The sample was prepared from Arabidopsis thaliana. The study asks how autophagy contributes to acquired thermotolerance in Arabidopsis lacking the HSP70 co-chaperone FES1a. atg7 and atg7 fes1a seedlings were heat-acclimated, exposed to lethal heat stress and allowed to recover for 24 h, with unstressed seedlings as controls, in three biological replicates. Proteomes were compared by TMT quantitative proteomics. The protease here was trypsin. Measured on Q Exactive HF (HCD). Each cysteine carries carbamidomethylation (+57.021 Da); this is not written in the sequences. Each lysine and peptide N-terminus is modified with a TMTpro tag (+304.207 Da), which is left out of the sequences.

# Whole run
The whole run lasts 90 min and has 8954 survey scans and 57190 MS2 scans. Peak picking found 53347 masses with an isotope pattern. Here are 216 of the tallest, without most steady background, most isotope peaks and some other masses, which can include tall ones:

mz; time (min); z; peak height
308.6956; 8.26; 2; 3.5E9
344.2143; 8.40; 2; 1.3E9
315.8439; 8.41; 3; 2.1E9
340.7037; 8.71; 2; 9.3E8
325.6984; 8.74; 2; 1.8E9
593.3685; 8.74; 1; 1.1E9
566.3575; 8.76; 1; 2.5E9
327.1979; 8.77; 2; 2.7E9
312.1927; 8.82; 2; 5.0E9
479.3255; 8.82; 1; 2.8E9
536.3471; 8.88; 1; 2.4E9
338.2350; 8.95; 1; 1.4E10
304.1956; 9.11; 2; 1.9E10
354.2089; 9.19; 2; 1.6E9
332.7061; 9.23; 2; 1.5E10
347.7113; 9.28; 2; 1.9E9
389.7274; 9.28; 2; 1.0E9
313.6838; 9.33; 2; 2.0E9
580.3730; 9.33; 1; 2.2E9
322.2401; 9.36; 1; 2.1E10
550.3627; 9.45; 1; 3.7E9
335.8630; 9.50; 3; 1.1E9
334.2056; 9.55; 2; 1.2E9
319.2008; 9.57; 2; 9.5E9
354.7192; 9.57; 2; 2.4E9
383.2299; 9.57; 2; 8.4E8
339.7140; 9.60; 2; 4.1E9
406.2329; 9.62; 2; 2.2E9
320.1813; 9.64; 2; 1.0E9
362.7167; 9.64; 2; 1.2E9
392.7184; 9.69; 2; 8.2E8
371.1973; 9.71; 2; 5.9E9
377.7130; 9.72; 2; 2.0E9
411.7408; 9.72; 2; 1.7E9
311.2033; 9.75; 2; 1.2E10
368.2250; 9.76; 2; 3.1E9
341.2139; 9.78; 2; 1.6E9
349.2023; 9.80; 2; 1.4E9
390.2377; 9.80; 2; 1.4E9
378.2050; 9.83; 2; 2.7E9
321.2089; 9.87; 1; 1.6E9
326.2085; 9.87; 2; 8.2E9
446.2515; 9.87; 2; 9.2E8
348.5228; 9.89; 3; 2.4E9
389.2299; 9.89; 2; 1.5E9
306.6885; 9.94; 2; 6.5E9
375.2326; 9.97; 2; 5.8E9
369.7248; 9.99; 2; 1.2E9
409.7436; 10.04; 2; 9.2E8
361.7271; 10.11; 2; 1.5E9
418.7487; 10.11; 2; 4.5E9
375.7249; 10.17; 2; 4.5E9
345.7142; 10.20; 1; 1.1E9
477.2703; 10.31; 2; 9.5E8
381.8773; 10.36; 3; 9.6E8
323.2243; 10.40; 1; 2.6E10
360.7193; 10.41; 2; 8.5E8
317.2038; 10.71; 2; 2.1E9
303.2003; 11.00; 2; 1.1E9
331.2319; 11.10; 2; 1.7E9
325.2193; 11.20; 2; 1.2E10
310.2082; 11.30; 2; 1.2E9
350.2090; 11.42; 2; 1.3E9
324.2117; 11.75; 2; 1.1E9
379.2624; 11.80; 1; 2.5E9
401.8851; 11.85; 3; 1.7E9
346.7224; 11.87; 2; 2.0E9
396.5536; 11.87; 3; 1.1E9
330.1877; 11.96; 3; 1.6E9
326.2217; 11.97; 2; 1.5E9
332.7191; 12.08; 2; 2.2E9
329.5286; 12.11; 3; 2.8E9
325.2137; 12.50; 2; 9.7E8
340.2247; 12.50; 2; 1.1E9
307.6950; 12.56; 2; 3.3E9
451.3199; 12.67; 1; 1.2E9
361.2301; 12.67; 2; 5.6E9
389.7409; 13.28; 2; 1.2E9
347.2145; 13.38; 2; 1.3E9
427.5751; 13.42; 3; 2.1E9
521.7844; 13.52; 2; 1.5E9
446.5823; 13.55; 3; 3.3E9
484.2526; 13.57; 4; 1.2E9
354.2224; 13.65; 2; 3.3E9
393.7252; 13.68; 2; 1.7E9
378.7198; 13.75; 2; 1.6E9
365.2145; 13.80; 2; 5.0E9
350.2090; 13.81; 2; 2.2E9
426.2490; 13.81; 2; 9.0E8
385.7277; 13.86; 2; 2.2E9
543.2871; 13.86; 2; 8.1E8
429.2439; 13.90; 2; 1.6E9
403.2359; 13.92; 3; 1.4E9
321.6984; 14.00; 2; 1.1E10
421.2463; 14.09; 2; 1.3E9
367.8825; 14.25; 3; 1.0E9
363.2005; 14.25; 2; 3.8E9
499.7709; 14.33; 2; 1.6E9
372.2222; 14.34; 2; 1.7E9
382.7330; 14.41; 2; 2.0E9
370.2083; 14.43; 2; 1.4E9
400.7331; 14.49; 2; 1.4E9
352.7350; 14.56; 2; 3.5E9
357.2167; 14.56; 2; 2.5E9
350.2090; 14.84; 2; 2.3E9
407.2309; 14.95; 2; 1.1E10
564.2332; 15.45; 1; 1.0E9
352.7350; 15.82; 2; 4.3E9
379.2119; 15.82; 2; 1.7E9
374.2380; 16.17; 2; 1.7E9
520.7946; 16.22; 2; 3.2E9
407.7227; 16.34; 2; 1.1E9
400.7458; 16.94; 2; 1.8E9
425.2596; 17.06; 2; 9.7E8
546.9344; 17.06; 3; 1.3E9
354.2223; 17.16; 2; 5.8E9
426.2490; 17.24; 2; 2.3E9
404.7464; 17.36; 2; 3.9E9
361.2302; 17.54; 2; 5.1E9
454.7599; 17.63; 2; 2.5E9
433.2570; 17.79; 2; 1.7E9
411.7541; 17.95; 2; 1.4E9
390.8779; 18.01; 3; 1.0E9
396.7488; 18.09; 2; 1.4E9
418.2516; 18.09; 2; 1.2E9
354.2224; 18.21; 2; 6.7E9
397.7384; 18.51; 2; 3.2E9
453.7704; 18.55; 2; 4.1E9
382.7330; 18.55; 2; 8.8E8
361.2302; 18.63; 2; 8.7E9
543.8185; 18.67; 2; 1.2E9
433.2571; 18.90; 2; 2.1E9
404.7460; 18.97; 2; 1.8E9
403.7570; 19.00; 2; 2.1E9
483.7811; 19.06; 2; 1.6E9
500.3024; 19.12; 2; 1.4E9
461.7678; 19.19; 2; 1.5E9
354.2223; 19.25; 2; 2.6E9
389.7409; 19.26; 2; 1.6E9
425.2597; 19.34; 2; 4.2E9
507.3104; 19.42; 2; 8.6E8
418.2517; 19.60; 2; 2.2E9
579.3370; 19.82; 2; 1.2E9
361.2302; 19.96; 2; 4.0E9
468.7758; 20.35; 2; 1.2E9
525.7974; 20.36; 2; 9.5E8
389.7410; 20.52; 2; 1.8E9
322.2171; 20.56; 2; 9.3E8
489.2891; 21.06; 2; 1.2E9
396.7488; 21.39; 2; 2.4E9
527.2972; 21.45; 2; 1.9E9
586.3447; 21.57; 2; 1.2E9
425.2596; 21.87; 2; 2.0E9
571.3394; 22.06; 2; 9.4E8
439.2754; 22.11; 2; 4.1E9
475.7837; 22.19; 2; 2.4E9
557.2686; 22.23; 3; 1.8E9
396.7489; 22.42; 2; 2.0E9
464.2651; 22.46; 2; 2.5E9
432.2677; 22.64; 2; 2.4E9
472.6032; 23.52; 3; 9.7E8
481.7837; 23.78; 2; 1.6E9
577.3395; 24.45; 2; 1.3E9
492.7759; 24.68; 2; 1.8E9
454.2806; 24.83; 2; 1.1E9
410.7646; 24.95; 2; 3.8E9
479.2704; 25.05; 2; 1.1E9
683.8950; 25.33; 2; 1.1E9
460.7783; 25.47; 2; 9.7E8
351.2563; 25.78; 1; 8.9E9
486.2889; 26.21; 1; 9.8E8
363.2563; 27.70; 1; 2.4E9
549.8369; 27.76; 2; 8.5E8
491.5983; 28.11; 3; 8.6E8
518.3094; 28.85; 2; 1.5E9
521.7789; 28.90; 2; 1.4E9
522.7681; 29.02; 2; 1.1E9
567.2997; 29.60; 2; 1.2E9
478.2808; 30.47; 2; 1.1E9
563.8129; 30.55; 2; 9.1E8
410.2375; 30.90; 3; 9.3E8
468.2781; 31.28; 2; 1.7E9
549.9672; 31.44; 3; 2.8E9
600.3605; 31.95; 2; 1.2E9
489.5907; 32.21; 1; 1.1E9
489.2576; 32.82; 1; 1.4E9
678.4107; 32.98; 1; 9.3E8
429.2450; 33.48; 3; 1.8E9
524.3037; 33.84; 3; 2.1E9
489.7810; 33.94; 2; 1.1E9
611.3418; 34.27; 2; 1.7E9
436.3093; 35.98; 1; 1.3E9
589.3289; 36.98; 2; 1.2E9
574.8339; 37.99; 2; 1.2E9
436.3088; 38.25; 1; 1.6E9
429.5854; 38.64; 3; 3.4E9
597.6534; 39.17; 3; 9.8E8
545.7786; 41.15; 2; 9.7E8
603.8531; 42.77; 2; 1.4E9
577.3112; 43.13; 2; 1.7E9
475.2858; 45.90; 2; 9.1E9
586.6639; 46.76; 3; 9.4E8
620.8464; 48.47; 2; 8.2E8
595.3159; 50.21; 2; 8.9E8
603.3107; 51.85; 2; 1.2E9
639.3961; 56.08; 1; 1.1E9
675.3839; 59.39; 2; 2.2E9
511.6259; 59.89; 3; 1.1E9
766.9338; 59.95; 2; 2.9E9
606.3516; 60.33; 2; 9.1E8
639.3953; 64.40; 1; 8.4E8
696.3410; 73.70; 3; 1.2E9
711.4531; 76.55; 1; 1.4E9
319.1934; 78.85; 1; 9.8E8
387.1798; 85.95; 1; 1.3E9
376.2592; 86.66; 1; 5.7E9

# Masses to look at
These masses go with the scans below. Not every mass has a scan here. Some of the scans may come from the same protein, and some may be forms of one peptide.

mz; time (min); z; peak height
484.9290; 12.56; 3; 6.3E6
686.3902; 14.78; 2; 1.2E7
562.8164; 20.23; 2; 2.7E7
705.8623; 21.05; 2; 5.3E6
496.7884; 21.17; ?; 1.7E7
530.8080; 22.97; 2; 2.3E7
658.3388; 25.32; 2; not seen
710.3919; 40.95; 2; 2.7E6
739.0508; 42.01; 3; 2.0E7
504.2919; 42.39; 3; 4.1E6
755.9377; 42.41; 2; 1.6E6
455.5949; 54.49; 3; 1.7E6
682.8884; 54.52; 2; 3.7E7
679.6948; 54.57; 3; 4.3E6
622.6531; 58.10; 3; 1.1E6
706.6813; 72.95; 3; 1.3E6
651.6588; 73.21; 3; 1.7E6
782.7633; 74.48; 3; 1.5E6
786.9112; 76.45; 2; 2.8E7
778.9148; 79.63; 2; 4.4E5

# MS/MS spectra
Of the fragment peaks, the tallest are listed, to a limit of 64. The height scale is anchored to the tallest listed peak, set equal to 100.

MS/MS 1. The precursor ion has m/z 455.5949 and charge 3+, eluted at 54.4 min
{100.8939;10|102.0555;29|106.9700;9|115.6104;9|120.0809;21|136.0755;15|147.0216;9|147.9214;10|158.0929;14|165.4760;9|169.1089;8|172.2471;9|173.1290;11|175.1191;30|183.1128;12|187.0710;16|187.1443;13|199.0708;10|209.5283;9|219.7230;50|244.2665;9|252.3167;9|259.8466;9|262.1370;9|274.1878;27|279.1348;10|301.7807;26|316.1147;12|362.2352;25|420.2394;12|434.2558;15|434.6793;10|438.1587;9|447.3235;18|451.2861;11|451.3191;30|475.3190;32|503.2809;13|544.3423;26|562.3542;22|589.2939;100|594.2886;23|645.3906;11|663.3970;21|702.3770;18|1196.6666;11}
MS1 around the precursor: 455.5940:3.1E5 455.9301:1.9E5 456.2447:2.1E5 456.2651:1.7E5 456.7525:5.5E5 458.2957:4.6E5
Putative peptide: GLSTIGEEVR 0.99
Protein: Dihydrolipoyllysine-residue acetyltransferase component 2 of pyruvate dehydrogenase complex, mitochondrial (At3g13930, Q8RWN9) (or a close relative)
Interpreted peaks:
| m/z | ion |
|---|---|
| 589.2939 | y5 |
| 475.3190 | b2 |
| 175.1191 | y1 |
| 102.0555 | imm. E |
| 274.1878 | y2 |
| 544.3423 | b3-H2O |
| 362.2352 | b1 |
| 562.3542 | b3 |
| 663.3970 | b4 |
| 702.3770 | y6 |
| 447.3235 | a2 |
| 187.0710 | internal GE |
| 158.0929 | y1-NH3 |
| 316.1147 | internal GEE |
| 645.3906 | b4-H2O |

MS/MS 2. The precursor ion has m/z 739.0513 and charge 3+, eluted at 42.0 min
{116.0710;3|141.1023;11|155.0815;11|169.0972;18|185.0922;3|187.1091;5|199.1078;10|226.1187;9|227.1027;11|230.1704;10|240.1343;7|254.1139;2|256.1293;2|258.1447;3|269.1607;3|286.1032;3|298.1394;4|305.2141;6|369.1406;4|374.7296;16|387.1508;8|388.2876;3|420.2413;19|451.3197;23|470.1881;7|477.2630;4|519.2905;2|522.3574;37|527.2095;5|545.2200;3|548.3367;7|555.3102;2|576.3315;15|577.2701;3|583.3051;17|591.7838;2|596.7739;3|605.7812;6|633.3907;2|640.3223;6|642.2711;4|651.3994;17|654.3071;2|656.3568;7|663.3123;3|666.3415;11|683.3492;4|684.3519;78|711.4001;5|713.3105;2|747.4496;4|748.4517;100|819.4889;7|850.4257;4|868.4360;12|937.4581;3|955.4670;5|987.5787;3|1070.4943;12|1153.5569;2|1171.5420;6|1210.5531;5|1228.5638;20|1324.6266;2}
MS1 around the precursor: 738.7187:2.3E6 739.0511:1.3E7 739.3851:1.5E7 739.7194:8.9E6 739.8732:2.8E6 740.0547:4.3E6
Putative peptide: DYTPSSDTGPAAPEAK 0.99
Protein: Dihydrolipoyllysine-residue acetyltransferase component 2 of pyruvate dehydrogenase complex, mitochondrial (At3g13930, Q8RWN9)
Interpreted peaks:
| m/z | ion |
|---|---|
| 748.4517 | y4 |
| 684.3519 | b3 |
| 522.3574 | y2 |
| 451.3197 | y1 |
| 1228.5638 | b9 |
| 420.2413 | b1 |
| 169.0972 | internal PA |
| 583.3051 | b2 |
| 651.3994 | y3 |
| 374.7296 | y4++ |
| 1070.4943 | b7 |
| 868.4360 | b5 |
| 666.3415 | b3-H2O |
| 227.1027 | internal PE |
| 141.1023 | internal PA-CO |
| 155.0815 | internal GP |
| 199.1078 | internal TP |
| 226.1187 | internal GPA |
| 387.1508 | internal PSSD |
| 819.4889 | y5 |
| 240.1343 | internal PAA |
| 656.3568 | a3 |
| 305.2141 | tag ion |
| 1171.5420 | b8 |
| 1210.5531 | b9-H2O |
| 955.4670 | b6 |
| 850.4257 | b5-H2O |
| 298.1394 | internal APE |
| 937.4581 | b6-H2O |
| 545.2200 | internal PSSDTG |
| 185.0922 | internal PS |
| 987.5787 | y7 |
| 555.3102 | a2 |
| 633.3907 | y3-H2O |
| 256.1293 | internal TGP |

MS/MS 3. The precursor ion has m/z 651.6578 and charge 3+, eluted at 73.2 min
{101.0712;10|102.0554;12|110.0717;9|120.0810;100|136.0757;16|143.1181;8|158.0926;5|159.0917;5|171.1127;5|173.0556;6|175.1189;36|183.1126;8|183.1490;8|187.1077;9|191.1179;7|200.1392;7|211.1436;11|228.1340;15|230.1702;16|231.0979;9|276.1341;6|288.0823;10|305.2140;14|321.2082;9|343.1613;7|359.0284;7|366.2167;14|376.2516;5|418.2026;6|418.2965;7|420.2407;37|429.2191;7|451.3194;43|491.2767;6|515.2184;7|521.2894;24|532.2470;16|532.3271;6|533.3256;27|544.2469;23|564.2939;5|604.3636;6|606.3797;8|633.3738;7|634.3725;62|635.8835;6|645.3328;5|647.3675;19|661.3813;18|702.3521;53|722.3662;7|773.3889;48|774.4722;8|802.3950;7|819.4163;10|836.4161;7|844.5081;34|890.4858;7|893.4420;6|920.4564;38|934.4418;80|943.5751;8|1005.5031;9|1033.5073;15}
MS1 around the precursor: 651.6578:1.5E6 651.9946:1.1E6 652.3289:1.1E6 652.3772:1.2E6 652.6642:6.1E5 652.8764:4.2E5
Putative peptide: DLNGDDVFAGLNQDR 0.99
Protein: Dehydration-responsive element-binding protein 2A (DREB2A, O82132)
Interpreted peaks:
| m/z | ion |
|---|---|
| 120.0810 | imm. F |
| 934.4418 | b6 |
| 702.3521 | y6 |
| 773.3889 | y7 |
| 920.4564 | y8 |
| 420.2407 | b1 |
| 175.1189 | y1 |
| 533.3256 | b2 |
| 647.3675 | b3 |
| 532.2470 | y4 |
| 1033.5073 | b7 |
| 228.1340 | internal LN |
| 305.2140 | tag ion |
| 819.4163 | b5 |
| 101.0712 | imm. Q |
| 288.0823 | internal GDD |
| 143.1181 | internal GL-CO |
| 200.1392 | internal LN-CO |
| 515.2184 | y4-NH3 |
| 802.3950 | b5-NH3 |
| 418.2026 | y3 |
| 276.1341 | internal FAG |
| 173.0556 | internal GD |
| 645.3328 | y5 |
| 158.0926 | y1-NH3 |
| 171.1127 | internal GL |

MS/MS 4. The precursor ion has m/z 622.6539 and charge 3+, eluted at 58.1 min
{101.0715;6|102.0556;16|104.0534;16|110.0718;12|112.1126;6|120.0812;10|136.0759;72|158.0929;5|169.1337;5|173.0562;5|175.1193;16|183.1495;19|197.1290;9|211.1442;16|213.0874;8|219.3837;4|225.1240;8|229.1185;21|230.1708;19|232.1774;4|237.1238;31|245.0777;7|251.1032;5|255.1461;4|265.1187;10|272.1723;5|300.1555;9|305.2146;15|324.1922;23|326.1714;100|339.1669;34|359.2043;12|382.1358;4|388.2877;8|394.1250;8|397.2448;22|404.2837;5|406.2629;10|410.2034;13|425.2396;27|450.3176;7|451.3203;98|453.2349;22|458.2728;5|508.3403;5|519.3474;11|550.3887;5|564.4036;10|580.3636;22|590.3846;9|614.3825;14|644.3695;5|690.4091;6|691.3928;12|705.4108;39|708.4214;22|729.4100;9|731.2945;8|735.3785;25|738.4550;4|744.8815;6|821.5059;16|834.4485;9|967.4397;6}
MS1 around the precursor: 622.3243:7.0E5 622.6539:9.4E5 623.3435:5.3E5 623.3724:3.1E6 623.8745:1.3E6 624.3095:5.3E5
Putative peptide: TIADMGDEDYK 0.90
Protein: glucose-6-phosphate 1-epimerase (At3g01590, Q9SS96)
Interpreted peaks:
| m/z | ion |
|---|---|
| 451.3203 | y1 |
| 136.0759 | imm. Y |
| 705.4108 | b4 |
| 104.0534 | imm. M |
| 102.0556 | imm. E |
| 305.2146 | tag ion |
| 614.3825 | y2 |
| 519.3474 | b2 |
| 406.2629 | b1 |
| 729.4100 | y3 |
| 300.1555 | internal IAD |
| 590.3846 | b3 |

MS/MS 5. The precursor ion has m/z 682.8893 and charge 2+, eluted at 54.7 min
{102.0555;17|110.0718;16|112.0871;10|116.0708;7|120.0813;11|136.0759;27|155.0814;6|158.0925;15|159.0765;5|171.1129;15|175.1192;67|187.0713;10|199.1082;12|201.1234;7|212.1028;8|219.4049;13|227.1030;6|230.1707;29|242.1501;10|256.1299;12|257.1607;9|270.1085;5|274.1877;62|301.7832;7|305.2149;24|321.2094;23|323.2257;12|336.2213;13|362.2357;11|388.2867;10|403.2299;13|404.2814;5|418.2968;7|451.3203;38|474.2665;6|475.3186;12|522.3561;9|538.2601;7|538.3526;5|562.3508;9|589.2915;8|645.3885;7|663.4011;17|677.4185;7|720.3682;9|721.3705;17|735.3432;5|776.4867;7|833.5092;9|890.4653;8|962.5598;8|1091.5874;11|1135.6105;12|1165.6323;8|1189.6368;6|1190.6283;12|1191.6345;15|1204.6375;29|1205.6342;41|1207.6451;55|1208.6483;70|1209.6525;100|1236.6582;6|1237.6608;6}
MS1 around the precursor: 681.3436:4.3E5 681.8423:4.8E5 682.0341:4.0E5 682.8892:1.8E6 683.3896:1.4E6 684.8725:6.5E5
The same neutral mass as scan 1, at another charge and at about the same time. Shared peaks include scan 1's b1, b2, b3, b4, y1, y2 and y5.
Putative peptide: GLSTIGEEVR 0.99
Protein: Dihydrolipoyllysine-residue acetyltransferase component 2 of pyruvate dehydrogenase complex, mitochondrial (At3g13930, Q8RWN9) (or a close relative)
Interpreted peaks:
| m/z | ion |
|---|---|
| 175.1192 | y1 |
| 274.1877 | y2 |
| 305.2149 | tag ion |
| 663.4011 | b4 |
| 102.0555 | imm. E |
| 158.0925 | y1-NH3 |
| 403.2299 | y3 |
| 475.3186 | b2 |
| 362.2357 | b1 |
| 1091.5874 | b8 |
| 112.0871 | imm. R-NH3 |
| 833.5092 | b6 |
| 257.1607 | y2-NH3 |
| 562.3508 | b3 |
| 962.5598 | b7 |
| 589.2915 | y5 |
| 890.4653 | y8 |
| 776.4867 | b5 |
| 645.3885 | b4-H2O |

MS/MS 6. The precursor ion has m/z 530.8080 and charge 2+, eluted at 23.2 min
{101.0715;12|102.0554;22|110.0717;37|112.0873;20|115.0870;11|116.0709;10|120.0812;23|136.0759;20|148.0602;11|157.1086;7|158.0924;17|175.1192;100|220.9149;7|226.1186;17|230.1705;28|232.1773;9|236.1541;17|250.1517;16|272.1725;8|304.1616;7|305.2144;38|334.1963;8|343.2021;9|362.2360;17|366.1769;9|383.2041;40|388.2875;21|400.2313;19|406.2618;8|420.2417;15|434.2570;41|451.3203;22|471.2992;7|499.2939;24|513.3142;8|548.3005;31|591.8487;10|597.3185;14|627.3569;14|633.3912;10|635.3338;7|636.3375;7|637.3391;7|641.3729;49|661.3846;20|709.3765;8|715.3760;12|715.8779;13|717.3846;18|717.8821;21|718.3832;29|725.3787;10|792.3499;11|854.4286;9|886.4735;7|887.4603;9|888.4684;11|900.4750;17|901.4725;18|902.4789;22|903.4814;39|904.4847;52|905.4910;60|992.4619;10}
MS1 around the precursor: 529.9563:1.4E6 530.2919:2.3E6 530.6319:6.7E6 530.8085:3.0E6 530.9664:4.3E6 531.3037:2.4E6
Putative peptide: AGDIAGPR 0.50
Protein: DNA repair protein RadA-like protein (ATRADA, F4K8X8), if the peptide is right
Interpreted peaks:
| m/z | ion |
|---|---|
| 175.1192 | y1 |
| 383.2041 | y4-NH3 |
| 305.2144 | tag ion |
| 548.3005 | b3 |
| 112.0873 | imm. R-NH3 |
| 661.3846 | b4 |
| 400.2313 | y4 |
| 158.0924 | y1-NH3 |
| 633.3912 | a4 |
| 513.3142 | y5 |
| 272.1725 | y2 |
| 157.1086 | y1-H2O |

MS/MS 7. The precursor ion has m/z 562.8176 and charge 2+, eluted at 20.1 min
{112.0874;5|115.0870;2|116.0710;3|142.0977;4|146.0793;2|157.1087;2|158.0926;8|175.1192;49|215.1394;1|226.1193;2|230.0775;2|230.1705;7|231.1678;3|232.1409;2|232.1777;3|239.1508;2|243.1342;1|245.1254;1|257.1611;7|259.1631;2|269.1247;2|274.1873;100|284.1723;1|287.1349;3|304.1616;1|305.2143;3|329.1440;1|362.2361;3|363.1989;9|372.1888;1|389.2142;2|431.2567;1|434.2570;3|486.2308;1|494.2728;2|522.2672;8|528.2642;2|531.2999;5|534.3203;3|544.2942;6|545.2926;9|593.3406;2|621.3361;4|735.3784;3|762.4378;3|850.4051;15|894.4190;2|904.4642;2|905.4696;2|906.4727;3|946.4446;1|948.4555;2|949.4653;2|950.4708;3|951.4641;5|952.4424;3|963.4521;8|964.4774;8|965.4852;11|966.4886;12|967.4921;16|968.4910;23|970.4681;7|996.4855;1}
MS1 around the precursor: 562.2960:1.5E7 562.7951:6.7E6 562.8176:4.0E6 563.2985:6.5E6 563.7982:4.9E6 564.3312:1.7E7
Putative peptide: not identified

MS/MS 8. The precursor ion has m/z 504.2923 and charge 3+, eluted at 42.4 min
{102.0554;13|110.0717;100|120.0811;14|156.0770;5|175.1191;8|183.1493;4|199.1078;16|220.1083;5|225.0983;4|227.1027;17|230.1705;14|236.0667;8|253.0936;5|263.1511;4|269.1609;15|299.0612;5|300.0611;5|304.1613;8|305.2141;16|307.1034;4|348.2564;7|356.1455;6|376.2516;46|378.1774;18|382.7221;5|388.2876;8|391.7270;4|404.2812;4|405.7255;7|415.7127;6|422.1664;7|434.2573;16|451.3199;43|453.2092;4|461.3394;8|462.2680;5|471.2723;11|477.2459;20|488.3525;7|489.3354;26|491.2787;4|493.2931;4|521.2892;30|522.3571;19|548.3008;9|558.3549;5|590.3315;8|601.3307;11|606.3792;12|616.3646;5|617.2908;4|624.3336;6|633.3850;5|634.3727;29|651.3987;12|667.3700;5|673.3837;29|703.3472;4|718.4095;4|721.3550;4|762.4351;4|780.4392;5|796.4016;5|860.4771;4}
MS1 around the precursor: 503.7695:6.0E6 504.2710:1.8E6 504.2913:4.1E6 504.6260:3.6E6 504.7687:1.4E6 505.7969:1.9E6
Putative peptide: ESLPEEAK 0.99
Protein: Nucleolar complex-associated protein 3 (NOC3, F4IDJ0)
Interpreted peaks:
| m/z | ion |
|---|---|
| 451.3199 | y1 |
| 521.2892 | b2 |
| 634.3727 | b3 |
| 522.3571 | y2 |
| 305.2141 | tag ion |
| 434.2573 | b1 |
| 102.0554 | imm. E |
| 606.3792 | a3 |
| 651.3987 | y3 |
| 356.1455 | internal PEE |
| 633.3850 | y3-H2O |
| 616.3646 | b3-H2O |
| 780.4392 | y4 |
| 493.2931 | a2 |
| 762.4351 | y4-H2O |

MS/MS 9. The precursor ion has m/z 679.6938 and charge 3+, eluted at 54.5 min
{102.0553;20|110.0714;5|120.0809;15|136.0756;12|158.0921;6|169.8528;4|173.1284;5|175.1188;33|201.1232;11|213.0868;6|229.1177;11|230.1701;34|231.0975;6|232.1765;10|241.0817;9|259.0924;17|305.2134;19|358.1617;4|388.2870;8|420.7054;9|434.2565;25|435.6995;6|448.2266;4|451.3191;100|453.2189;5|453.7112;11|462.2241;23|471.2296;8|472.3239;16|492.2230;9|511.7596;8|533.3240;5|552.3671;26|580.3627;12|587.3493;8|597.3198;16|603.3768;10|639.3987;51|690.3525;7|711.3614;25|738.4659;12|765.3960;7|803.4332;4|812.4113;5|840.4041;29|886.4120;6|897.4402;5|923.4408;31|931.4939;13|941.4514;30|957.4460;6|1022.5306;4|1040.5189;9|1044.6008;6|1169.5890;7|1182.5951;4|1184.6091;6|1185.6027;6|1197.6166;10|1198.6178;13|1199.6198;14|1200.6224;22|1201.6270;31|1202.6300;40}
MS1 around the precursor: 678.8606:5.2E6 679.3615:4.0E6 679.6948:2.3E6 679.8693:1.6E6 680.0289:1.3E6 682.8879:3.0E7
Putative peptide: EYNETVEEVSTK with an M+1 precursor 0.99
Protein: Dehydration-responsive element-binding protein 2A (DREB2A, O82132)
Interpreted peaks:
| m/z | ion |
|---|---|
| 451.3191 | y1 |
| 639.3987 | y3 |
| 923.4408 | b5-H2O |
| 941.4514 | b5 |
| 840.4041 | b4 |
| 552.3671 | y2 |
| 434.2565 | b1 |
| 711.3614 | b3 |
| 102.0553 | imm. E |
| 305.2134 | tag ion |
| 597.3198 | b2 |
| 136.0756 | imm. Y |
| 738.4659 | y4 |
| 1040.5189 | b6 |
| 812.4113 | a4 |
| 358.1617 | internal VEE |

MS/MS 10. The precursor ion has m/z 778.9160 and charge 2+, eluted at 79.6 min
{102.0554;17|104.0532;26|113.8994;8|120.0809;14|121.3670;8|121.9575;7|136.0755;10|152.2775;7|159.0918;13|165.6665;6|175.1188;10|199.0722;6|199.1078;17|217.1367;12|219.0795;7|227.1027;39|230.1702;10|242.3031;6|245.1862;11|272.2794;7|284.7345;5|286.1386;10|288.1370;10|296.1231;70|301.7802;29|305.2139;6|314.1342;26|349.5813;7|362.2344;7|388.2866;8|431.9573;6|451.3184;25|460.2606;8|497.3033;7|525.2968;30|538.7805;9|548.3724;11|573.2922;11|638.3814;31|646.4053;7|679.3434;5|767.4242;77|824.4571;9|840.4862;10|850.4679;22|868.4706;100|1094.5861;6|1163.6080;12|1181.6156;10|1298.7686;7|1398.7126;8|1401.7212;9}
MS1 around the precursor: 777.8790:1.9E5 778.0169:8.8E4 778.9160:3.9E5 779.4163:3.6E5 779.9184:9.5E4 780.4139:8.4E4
Putative peptide: GYIETPESMLL 0.99
Protein: Dihydrolipoyllysine-residue acetyltransferase component 2 of pyruvate dehydrogenase complex, mitochondrial (At3g13930, Q8RWN9)
Interpreted peaks:
| m/z | ion |
|---|---|
| 868.4706 | b5 |
| 767.4242 | b4 |
| 296.1231 | internal PES-H2O |
| 227.1027 | internal PE |
| 638.3814 | b3 |
| 525.2968 | b2 |
| 314.1342 | internal PES |
| 104.0532 | imm. M |
| 850.4679 | b5-H2O |
| 199.1078 | internal TP |
| 102.0554 | imm. E |
| 245.1862 | y2 |
| 136.0755 | imm. Y |
| 219.0795 | internal SM |
| 362.2344 | b1 |
| 497.3033 | a2 |
| 305.2139 | tag ion |

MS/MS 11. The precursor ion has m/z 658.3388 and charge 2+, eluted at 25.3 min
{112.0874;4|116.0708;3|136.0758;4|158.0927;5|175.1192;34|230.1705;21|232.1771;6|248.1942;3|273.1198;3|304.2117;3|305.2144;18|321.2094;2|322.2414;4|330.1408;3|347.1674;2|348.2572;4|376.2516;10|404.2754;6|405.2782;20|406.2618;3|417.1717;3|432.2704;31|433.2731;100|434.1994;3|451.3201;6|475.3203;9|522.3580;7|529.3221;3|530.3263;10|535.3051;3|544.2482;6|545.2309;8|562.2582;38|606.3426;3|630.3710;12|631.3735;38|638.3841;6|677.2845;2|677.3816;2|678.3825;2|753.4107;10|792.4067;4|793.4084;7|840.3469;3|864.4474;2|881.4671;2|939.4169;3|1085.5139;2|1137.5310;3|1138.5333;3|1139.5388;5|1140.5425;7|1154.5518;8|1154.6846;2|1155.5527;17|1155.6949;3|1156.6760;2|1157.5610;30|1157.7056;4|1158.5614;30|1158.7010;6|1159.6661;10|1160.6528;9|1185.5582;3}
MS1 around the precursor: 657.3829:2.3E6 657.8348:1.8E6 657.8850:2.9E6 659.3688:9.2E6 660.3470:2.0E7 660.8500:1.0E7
Putative peptide: AVYDQSGDR with an M+1 precursor 0.99
Protein: Dehydration-responsive element-binding protein 2A (DREB2A, O82132)
Interpreted peaks:
| m/z | ion |
|---|---|
| 562.2582 | y5 |
| 175.1192 | y1 |
| 305.2144 | tag ion |
| 376.2516 | b1 |
| 753.4107 | b4 |
| 475.3203 | b2 |
| 545.2309 | y5-NH3 |
| 1140.5425 | b8 |
| 544.2482 | y5-H2O |
| 638.3841 | b3 |
| 158.0927 | y1-NH3 |
| 112.0874 | imm. R-NH3 |
| 348.2572 | a1 |
| 136.0758 | imm. Y |
| 417.1717 | y4-NH3 |
| 939.4169 | y8 |
| 434.1994 | y4 |
| 330.1408 | y3-NH3 |
| 840.3469 | y7 |
| 273.1198 | y2-NH3 |
| 677.2845 | y6 |
| 864.4474 | b5-NH3 |
| 881.4671 | b5 |
| 347.1674 | y3 |

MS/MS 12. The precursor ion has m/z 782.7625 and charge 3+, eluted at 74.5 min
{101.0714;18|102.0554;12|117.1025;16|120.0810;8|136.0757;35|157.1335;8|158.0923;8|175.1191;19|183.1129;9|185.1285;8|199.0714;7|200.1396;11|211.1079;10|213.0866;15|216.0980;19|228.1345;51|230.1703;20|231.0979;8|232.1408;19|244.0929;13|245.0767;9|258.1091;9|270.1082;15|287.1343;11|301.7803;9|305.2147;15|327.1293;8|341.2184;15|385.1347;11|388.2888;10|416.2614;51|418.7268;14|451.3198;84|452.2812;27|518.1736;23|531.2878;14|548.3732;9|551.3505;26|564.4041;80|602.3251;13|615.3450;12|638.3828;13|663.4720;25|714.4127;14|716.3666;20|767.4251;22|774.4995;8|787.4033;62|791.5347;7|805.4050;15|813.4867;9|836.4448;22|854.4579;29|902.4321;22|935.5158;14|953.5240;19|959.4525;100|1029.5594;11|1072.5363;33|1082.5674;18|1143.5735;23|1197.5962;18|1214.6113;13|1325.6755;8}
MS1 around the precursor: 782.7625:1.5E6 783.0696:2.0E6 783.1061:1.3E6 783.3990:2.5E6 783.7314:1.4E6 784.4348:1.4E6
Putative peptide: FVSESVEDQTEQVLK 0.99
Protein: Reactive Intermediate Deaminase A, chloroplastic (RIDA, Q94JQ4)
Interpreted peaks:
| m/z | ion |
|---|---|
| 451.3198 | y1 |
| 564.4041 | y2 |
| 854.4579 | b5 |
| 452.2812 | b1 |
| 551.3505 | b2 |
| 663.4720 | y3 |
| 767.4251 | b4 |
| 836.4448 | b5-H2O |
| 953.5240 | b6 |
| 1082.5674 | b7 |
| 1197.5962 | b8 |
| 101.0714 | imm. Q |
| 305.2147 | tag ion |
| 341.2184 | internal QVL |
| 935.5158 | b6-H2O |
| 638.3828 | b3 |
| 102.0554 | imm. E |
| 120.0810 | imm. F |
| 774.4995 | y4-NH3 |
| 791.5347 | y4 |

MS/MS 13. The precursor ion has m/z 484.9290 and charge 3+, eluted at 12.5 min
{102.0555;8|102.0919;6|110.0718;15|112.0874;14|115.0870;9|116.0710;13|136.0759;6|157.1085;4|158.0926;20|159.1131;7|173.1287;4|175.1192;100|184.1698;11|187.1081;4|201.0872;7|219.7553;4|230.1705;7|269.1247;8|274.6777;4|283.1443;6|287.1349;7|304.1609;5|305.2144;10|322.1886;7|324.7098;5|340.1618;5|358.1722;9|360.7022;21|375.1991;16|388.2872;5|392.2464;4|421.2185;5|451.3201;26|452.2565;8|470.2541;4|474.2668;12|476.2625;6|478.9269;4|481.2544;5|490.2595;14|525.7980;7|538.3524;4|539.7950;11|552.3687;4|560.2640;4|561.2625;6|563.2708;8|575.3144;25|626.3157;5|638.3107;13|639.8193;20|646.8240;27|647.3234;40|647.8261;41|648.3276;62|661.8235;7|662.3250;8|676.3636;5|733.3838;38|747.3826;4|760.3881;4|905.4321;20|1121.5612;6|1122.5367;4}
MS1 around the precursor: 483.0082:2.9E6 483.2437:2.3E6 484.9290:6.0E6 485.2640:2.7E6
Putative peptide: SRGDGTTVAER 0.99
Protein: Dehydration-responsive element-binding protein 2A (DREB2A, O82132)
Interpreted peaks:
| m/z | ion |
|---|---|
| 175.1192 | y1 |
| 733.3838 | y7 |
| 575.3144 | y5 |
| 360.7022 | b4++ |
| 905.4321 | y9 |
| 158.0926 | y1-NH3 |
| 375.1991 | y3 |
| 490.2595 | b7++ |
| 112.0874 | imm. R-NH3 |
| 474.2668 | y4 |
| 539.7950 | b8++ |
| 305.2144 | tag ion |
| 358.1722 | y3-NH3 |
| 102.0555 | imm. E |
| 287.1349 | y2-NH3 |
| 201.0872 | internal AE |
| 304.1609 | y2 |
| 481.2544 | b7-H2O++ |
| 676.3636 | y6 |
| 274.6777 | b2++ |
| 392.2464 | b1 |
| 157.1085 | y1-H2O |
| 760.3881 | b5-NH3 |
| 478.9269 | precursor-H2O+++ |

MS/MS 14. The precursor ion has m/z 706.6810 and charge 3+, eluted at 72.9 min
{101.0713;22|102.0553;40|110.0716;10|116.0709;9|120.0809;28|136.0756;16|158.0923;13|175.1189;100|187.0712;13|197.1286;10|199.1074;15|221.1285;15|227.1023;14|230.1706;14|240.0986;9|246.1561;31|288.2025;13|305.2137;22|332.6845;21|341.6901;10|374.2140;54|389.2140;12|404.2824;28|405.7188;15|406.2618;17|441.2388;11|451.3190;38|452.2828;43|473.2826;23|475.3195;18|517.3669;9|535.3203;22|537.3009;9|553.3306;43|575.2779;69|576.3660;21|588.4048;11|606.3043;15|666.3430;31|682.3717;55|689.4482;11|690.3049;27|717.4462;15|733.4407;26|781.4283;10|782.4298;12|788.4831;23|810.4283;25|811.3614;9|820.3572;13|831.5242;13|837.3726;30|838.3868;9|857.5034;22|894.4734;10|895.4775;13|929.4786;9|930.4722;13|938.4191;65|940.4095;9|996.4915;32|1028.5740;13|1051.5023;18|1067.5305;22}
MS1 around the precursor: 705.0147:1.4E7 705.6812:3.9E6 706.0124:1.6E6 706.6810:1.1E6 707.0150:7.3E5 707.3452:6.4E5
Putative peptide: FTEQADAITFDGEVDR 0.99
Protein: glucose-6-phosphate 1-epimerase (At3g01590, Q9SS96)
Interpreted peaks:
| m/z | ion |
|---|---|
| 175.1189 | y1 |
| 575.2779 | y5 |
| 938.4191 | y8 |
| 682.3717 | b3 |
| 553.3306 | b2 |
| 452.2828 | b1 |
| 102.0553 | imm. E |
| 996.4915 | b6 |
| 837.3726 | y7 |
| 120.0809 | imm. F |
| 690.3049 | y6 |
| 810.4283 | b4 |
| 535.3203 | b2-H2O |
| 101.0713 | imm. Q |
| 1067.5305 | b7 |
| 305.2137 | tag ion |
| 1051.5023 | y9 |
| 187.0712 | internal AD |
| 158.0923 | y1-NH3 |
| 389.2140 | y3 |

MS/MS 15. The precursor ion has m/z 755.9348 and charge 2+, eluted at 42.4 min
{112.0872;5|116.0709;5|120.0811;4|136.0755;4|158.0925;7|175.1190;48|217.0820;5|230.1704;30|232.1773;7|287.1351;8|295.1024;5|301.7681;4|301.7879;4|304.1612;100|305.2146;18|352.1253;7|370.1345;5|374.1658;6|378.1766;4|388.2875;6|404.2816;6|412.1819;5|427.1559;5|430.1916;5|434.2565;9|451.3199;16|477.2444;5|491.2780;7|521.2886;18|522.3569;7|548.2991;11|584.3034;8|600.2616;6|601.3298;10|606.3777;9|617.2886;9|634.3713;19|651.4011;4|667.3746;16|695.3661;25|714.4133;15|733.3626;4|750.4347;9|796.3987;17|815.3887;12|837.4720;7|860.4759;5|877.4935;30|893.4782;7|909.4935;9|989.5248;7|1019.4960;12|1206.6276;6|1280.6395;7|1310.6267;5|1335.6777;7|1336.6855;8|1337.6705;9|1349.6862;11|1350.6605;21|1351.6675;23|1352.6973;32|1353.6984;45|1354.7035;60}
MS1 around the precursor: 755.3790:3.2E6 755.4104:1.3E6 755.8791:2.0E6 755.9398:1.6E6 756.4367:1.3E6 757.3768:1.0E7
The same neutral mass as scan 8, at another charge and at about the same time. Shared peaks include scan 8's b1, b2, b3, y1, y2 and y3.
Putative peptide: ESLPEEAK 0.90
Protein: Nucleolar complex-associated protein 3 (NOC3, F4IDJ0)
Interpreted peaks:
| m/z | ion |
|---|---|
| 877.4935 | y5 |
| 634.3713 | b3 |
| 305.2146 | tag ion |
| 521.2886 | b2 |
| 451.3199 | y1 |
| 434.2565 | b1 |
| 606.3777 | a3 |
| 522.3569 | y2 |
| 860.4759 | b5 |
| 651.4011 | y3 |
Probable second peptide in the scan: GEGFPTPTDER (2+), giving y1 175.1190, y2 304.1612, b2 491.2780, b3 548.2991, y5 617.2886, b4 695.3661, y7 815.3887

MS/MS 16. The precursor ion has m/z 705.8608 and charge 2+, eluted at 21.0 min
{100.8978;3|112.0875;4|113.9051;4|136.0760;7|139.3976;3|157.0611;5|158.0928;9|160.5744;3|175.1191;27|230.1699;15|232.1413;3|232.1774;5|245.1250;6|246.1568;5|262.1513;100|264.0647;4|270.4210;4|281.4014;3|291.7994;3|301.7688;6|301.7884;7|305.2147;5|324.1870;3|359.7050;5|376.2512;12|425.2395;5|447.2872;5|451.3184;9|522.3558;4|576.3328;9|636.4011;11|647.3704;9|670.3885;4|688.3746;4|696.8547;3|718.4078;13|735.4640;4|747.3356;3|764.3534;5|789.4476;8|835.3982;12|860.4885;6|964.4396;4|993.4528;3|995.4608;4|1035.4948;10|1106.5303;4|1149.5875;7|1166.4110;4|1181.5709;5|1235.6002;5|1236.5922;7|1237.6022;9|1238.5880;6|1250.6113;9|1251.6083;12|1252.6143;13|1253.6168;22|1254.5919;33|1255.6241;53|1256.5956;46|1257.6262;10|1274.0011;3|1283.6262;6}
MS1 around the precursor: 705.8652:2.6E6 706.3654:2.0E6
Putative peptide: not identified

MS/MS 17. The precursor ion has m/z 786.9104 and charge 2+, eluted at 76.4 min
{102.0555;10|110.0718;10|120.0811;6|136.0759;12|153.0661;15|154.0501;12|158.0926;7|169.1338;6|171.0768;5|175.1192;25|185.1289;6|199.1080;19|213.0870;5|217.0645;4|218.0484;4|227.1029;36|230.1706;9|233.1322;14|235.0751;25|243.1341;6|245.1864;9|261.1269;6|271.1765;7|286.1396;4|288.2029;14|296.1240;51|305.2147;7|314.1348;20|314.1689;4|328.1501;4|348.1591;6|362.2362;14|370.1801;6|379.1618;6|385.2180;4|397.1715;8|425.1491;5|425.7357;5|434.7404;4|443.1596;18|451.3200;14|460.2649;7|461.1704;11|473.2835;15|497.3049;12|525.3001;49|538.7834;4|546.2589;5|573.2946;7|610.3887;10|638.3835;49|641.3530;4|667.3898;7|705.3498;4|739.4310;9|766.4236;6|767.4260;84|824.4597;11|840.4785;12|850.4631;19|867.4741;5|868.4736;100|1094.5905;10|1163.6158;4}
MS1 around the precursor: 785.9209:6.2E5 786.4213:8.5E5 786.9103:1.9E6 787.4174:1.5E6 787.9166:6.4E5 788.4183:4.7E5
Relative to scan 10, this peptide measures about 15.99 Da heavier. Recurring here: scan 10's b1, b2, b3, b4, b5 and y2.
Putative peptide: GYIETPESM[+15.9949]LL 0.99
Protein: Dihydrolipoyllysine-residue acetyltransferase component 2 of pyruvate dehydrogenase complex, mitochondrial (At3g13930, Q8RWN9)
Interpreted peaks:
| m/z | ion |
|---|---|
| 868.4736 | b5 |
| 767.4260 | b4 |
| 296.1240 | internal PES-H2O |
| 525.3001 | b2 |
| 638.3835 | b3 |
| 227.1029 | internal PE |
| 235.0751 | internal SM[+15.9949] |
| 314.1348 | internal PES |
| 850.4631 | b5-H2O |
| 199.1080 | internal TP |
| 362.2362 | b1 |
| 233.1322 | internal M[+15.9949]L-CO |
| 136.0759 | imm. Y |
| 497.3049 | a2 |
| 840.4785 | a5 |
| 461.1704 | internal PESM[+15.9949] |
| 610.3887 | a3 |
| 102.0555 | imm. E |
| 245.1864 | y2 |
| 739.4310 | a4 |
| 305.2147 | tag ion |
| 348.1591 | internal SM[+15.9949]L |
| 243.1341 | internal IE |
| 261.1269 | internal M[+15.9949]L |
| 641.3530 | y6-CH4SO |
| 217.0645 | internal SM[+15.9949]-H2O |
| 328.1501 | internal ETP |
| 705.3498 | y6 |

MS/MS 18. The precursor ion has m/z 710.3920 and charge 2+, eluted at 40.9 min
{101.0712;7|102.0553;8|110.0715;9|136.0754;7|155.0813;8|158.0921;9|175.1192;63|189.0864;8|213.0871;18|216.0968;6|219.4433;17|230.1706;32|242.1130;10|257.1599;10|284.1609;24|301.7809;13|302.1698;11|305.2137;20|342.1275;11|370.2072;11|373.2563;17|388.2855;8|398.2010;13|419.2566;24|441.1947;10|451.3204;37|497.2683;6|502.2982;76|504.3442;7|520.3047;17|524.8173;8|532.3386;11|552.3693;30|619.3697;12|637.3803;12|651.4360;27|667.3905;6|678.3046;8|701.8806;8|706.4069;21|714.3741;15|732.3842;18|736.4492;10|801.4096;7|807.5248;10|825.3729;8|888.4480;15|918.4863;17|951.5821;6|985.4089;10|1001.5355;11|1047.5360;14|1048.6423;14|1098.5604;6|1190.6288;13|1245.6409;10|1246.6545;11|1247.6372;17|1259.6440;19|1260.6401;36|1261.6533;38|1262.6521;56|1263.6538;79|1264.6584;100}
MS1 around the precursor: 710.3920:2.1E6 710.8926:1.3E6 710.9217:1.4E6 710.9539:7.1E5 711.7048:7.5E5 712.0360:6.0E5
Putative peptide: NISSPDEVVR 0.99
Protein: Nucleolar complex-associated protein 3 (NOC3, F4IDJ0)
Interpreted peaks:
| m/z | ion |
|---|---|
| 502.2982 | y4 |
| 175.1192 | y1 |
| 419.2566 | b1 |
| 706.4069 | b4 |
| 305.2137 | tag ion |
| 918.4863 | b6 |
| 373.2563 | y3 |
| 888.4480 | y8 |
| 714.3741 | y6 |
| 1047.5360 | b7 |
| 619.3697 | b3 |
| 342.1275 | internal PDE |
| 1246.6545 | b9 iso1 |
| 1001.5355 | y9 |
| 532.3386 | b2 |
| 1245.6409 | b9 |
| 257.1599 | y2-NH3 |
| 441.1947 | internal PDEV |
| 158.0921 | y1-NH3 |
| 701.8806 | precursor-NH3++ |
| 102.0553 | imm. E |
| 801.4096 | y7 |
| 504.3442 | a2 |

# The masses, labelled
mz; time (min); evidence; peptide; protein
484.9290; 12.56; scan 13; SRGDGTTVAER; DREB2A
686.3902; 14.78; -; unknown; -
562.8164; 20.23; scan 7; unknown; -
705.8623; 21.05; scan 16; unknown; -
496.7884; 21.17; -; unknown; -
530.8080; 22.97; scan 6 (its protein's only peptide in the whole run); AGDIAGPR (only a guess); ATRADA, if the peptide is right (rests on one peptide)
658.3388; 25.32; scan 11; AVYDQSGDR with an M+1 precursor; DREB2A
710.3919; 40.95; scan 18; NISSPDEVVR; NOC3
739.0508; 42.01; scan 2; DYTPSSDTGPAAPEAK; At3g13930
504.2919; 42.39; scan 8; ESLPEEAK; NOC3
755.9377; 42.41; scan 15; ESLPEEAK; NOC3
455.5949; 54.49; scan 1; GLSTIGEEVR; At3g13930 (or a close relative)
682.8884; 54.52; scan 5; GLSTIGEEVR; At3g13930 (or a close relative)
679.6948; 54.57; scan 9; EYNETVEEVSTK with an M+1 precursor; DREB2A
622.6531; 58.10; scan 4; TIADMGDEDYK; glucose-6-phosphate 1-epimerase (Q9SS96)
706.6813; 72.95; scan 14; FTEQADAITFDGEVDR; glucose-6-phosphate 1-epimerase (Q9SS96)
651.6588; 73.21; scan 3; DLNGDDVFAGLNQDR; DREB2A
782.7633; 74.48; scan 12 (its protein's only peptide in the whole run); FVSESVEDQTEQVLK; RIDA (rests on one peptide)
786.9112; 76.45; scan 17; GYIETPESM[+15.9949]LL; At3g13930
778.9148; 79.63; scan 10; GYIETPESMLL; At3g13930

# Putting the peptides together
- Scans 1, 2, 5, 10 and 17: 3 peptides of Dihydrolipoyllysine-residue acetyltransferase component 2 of pyruvate dehydrogenase complex, mitochondrial (At3g13930, Q8RWN9). These scans cover residues 198-213, 424-433 and 529-539 of its 539 residues. 1 of the peptides could also come from a close relative.
- Scans 3, 9, 11 and 13: 4 peptides of Dehydration-responsive element-binding protein 2A (DREB2A, O82132). These scans cover residues 2-10, 25-35, 41-52 and 267-281 of its 335 residues.
- Scans 4 and 14: 2 peptides of glucose-6-phosphate 1-epimerase (At3g01590, Q9SS96). These scans cover residues 189-204 and 246-256 of its 306 residues.
- Scans 8, 15 and 18: 2 peptides of Nucleolar complex-associated protein 3 (NOC3, F4IDJ0). These scans cover residues 324-333 and 760-767 of its 830 residues.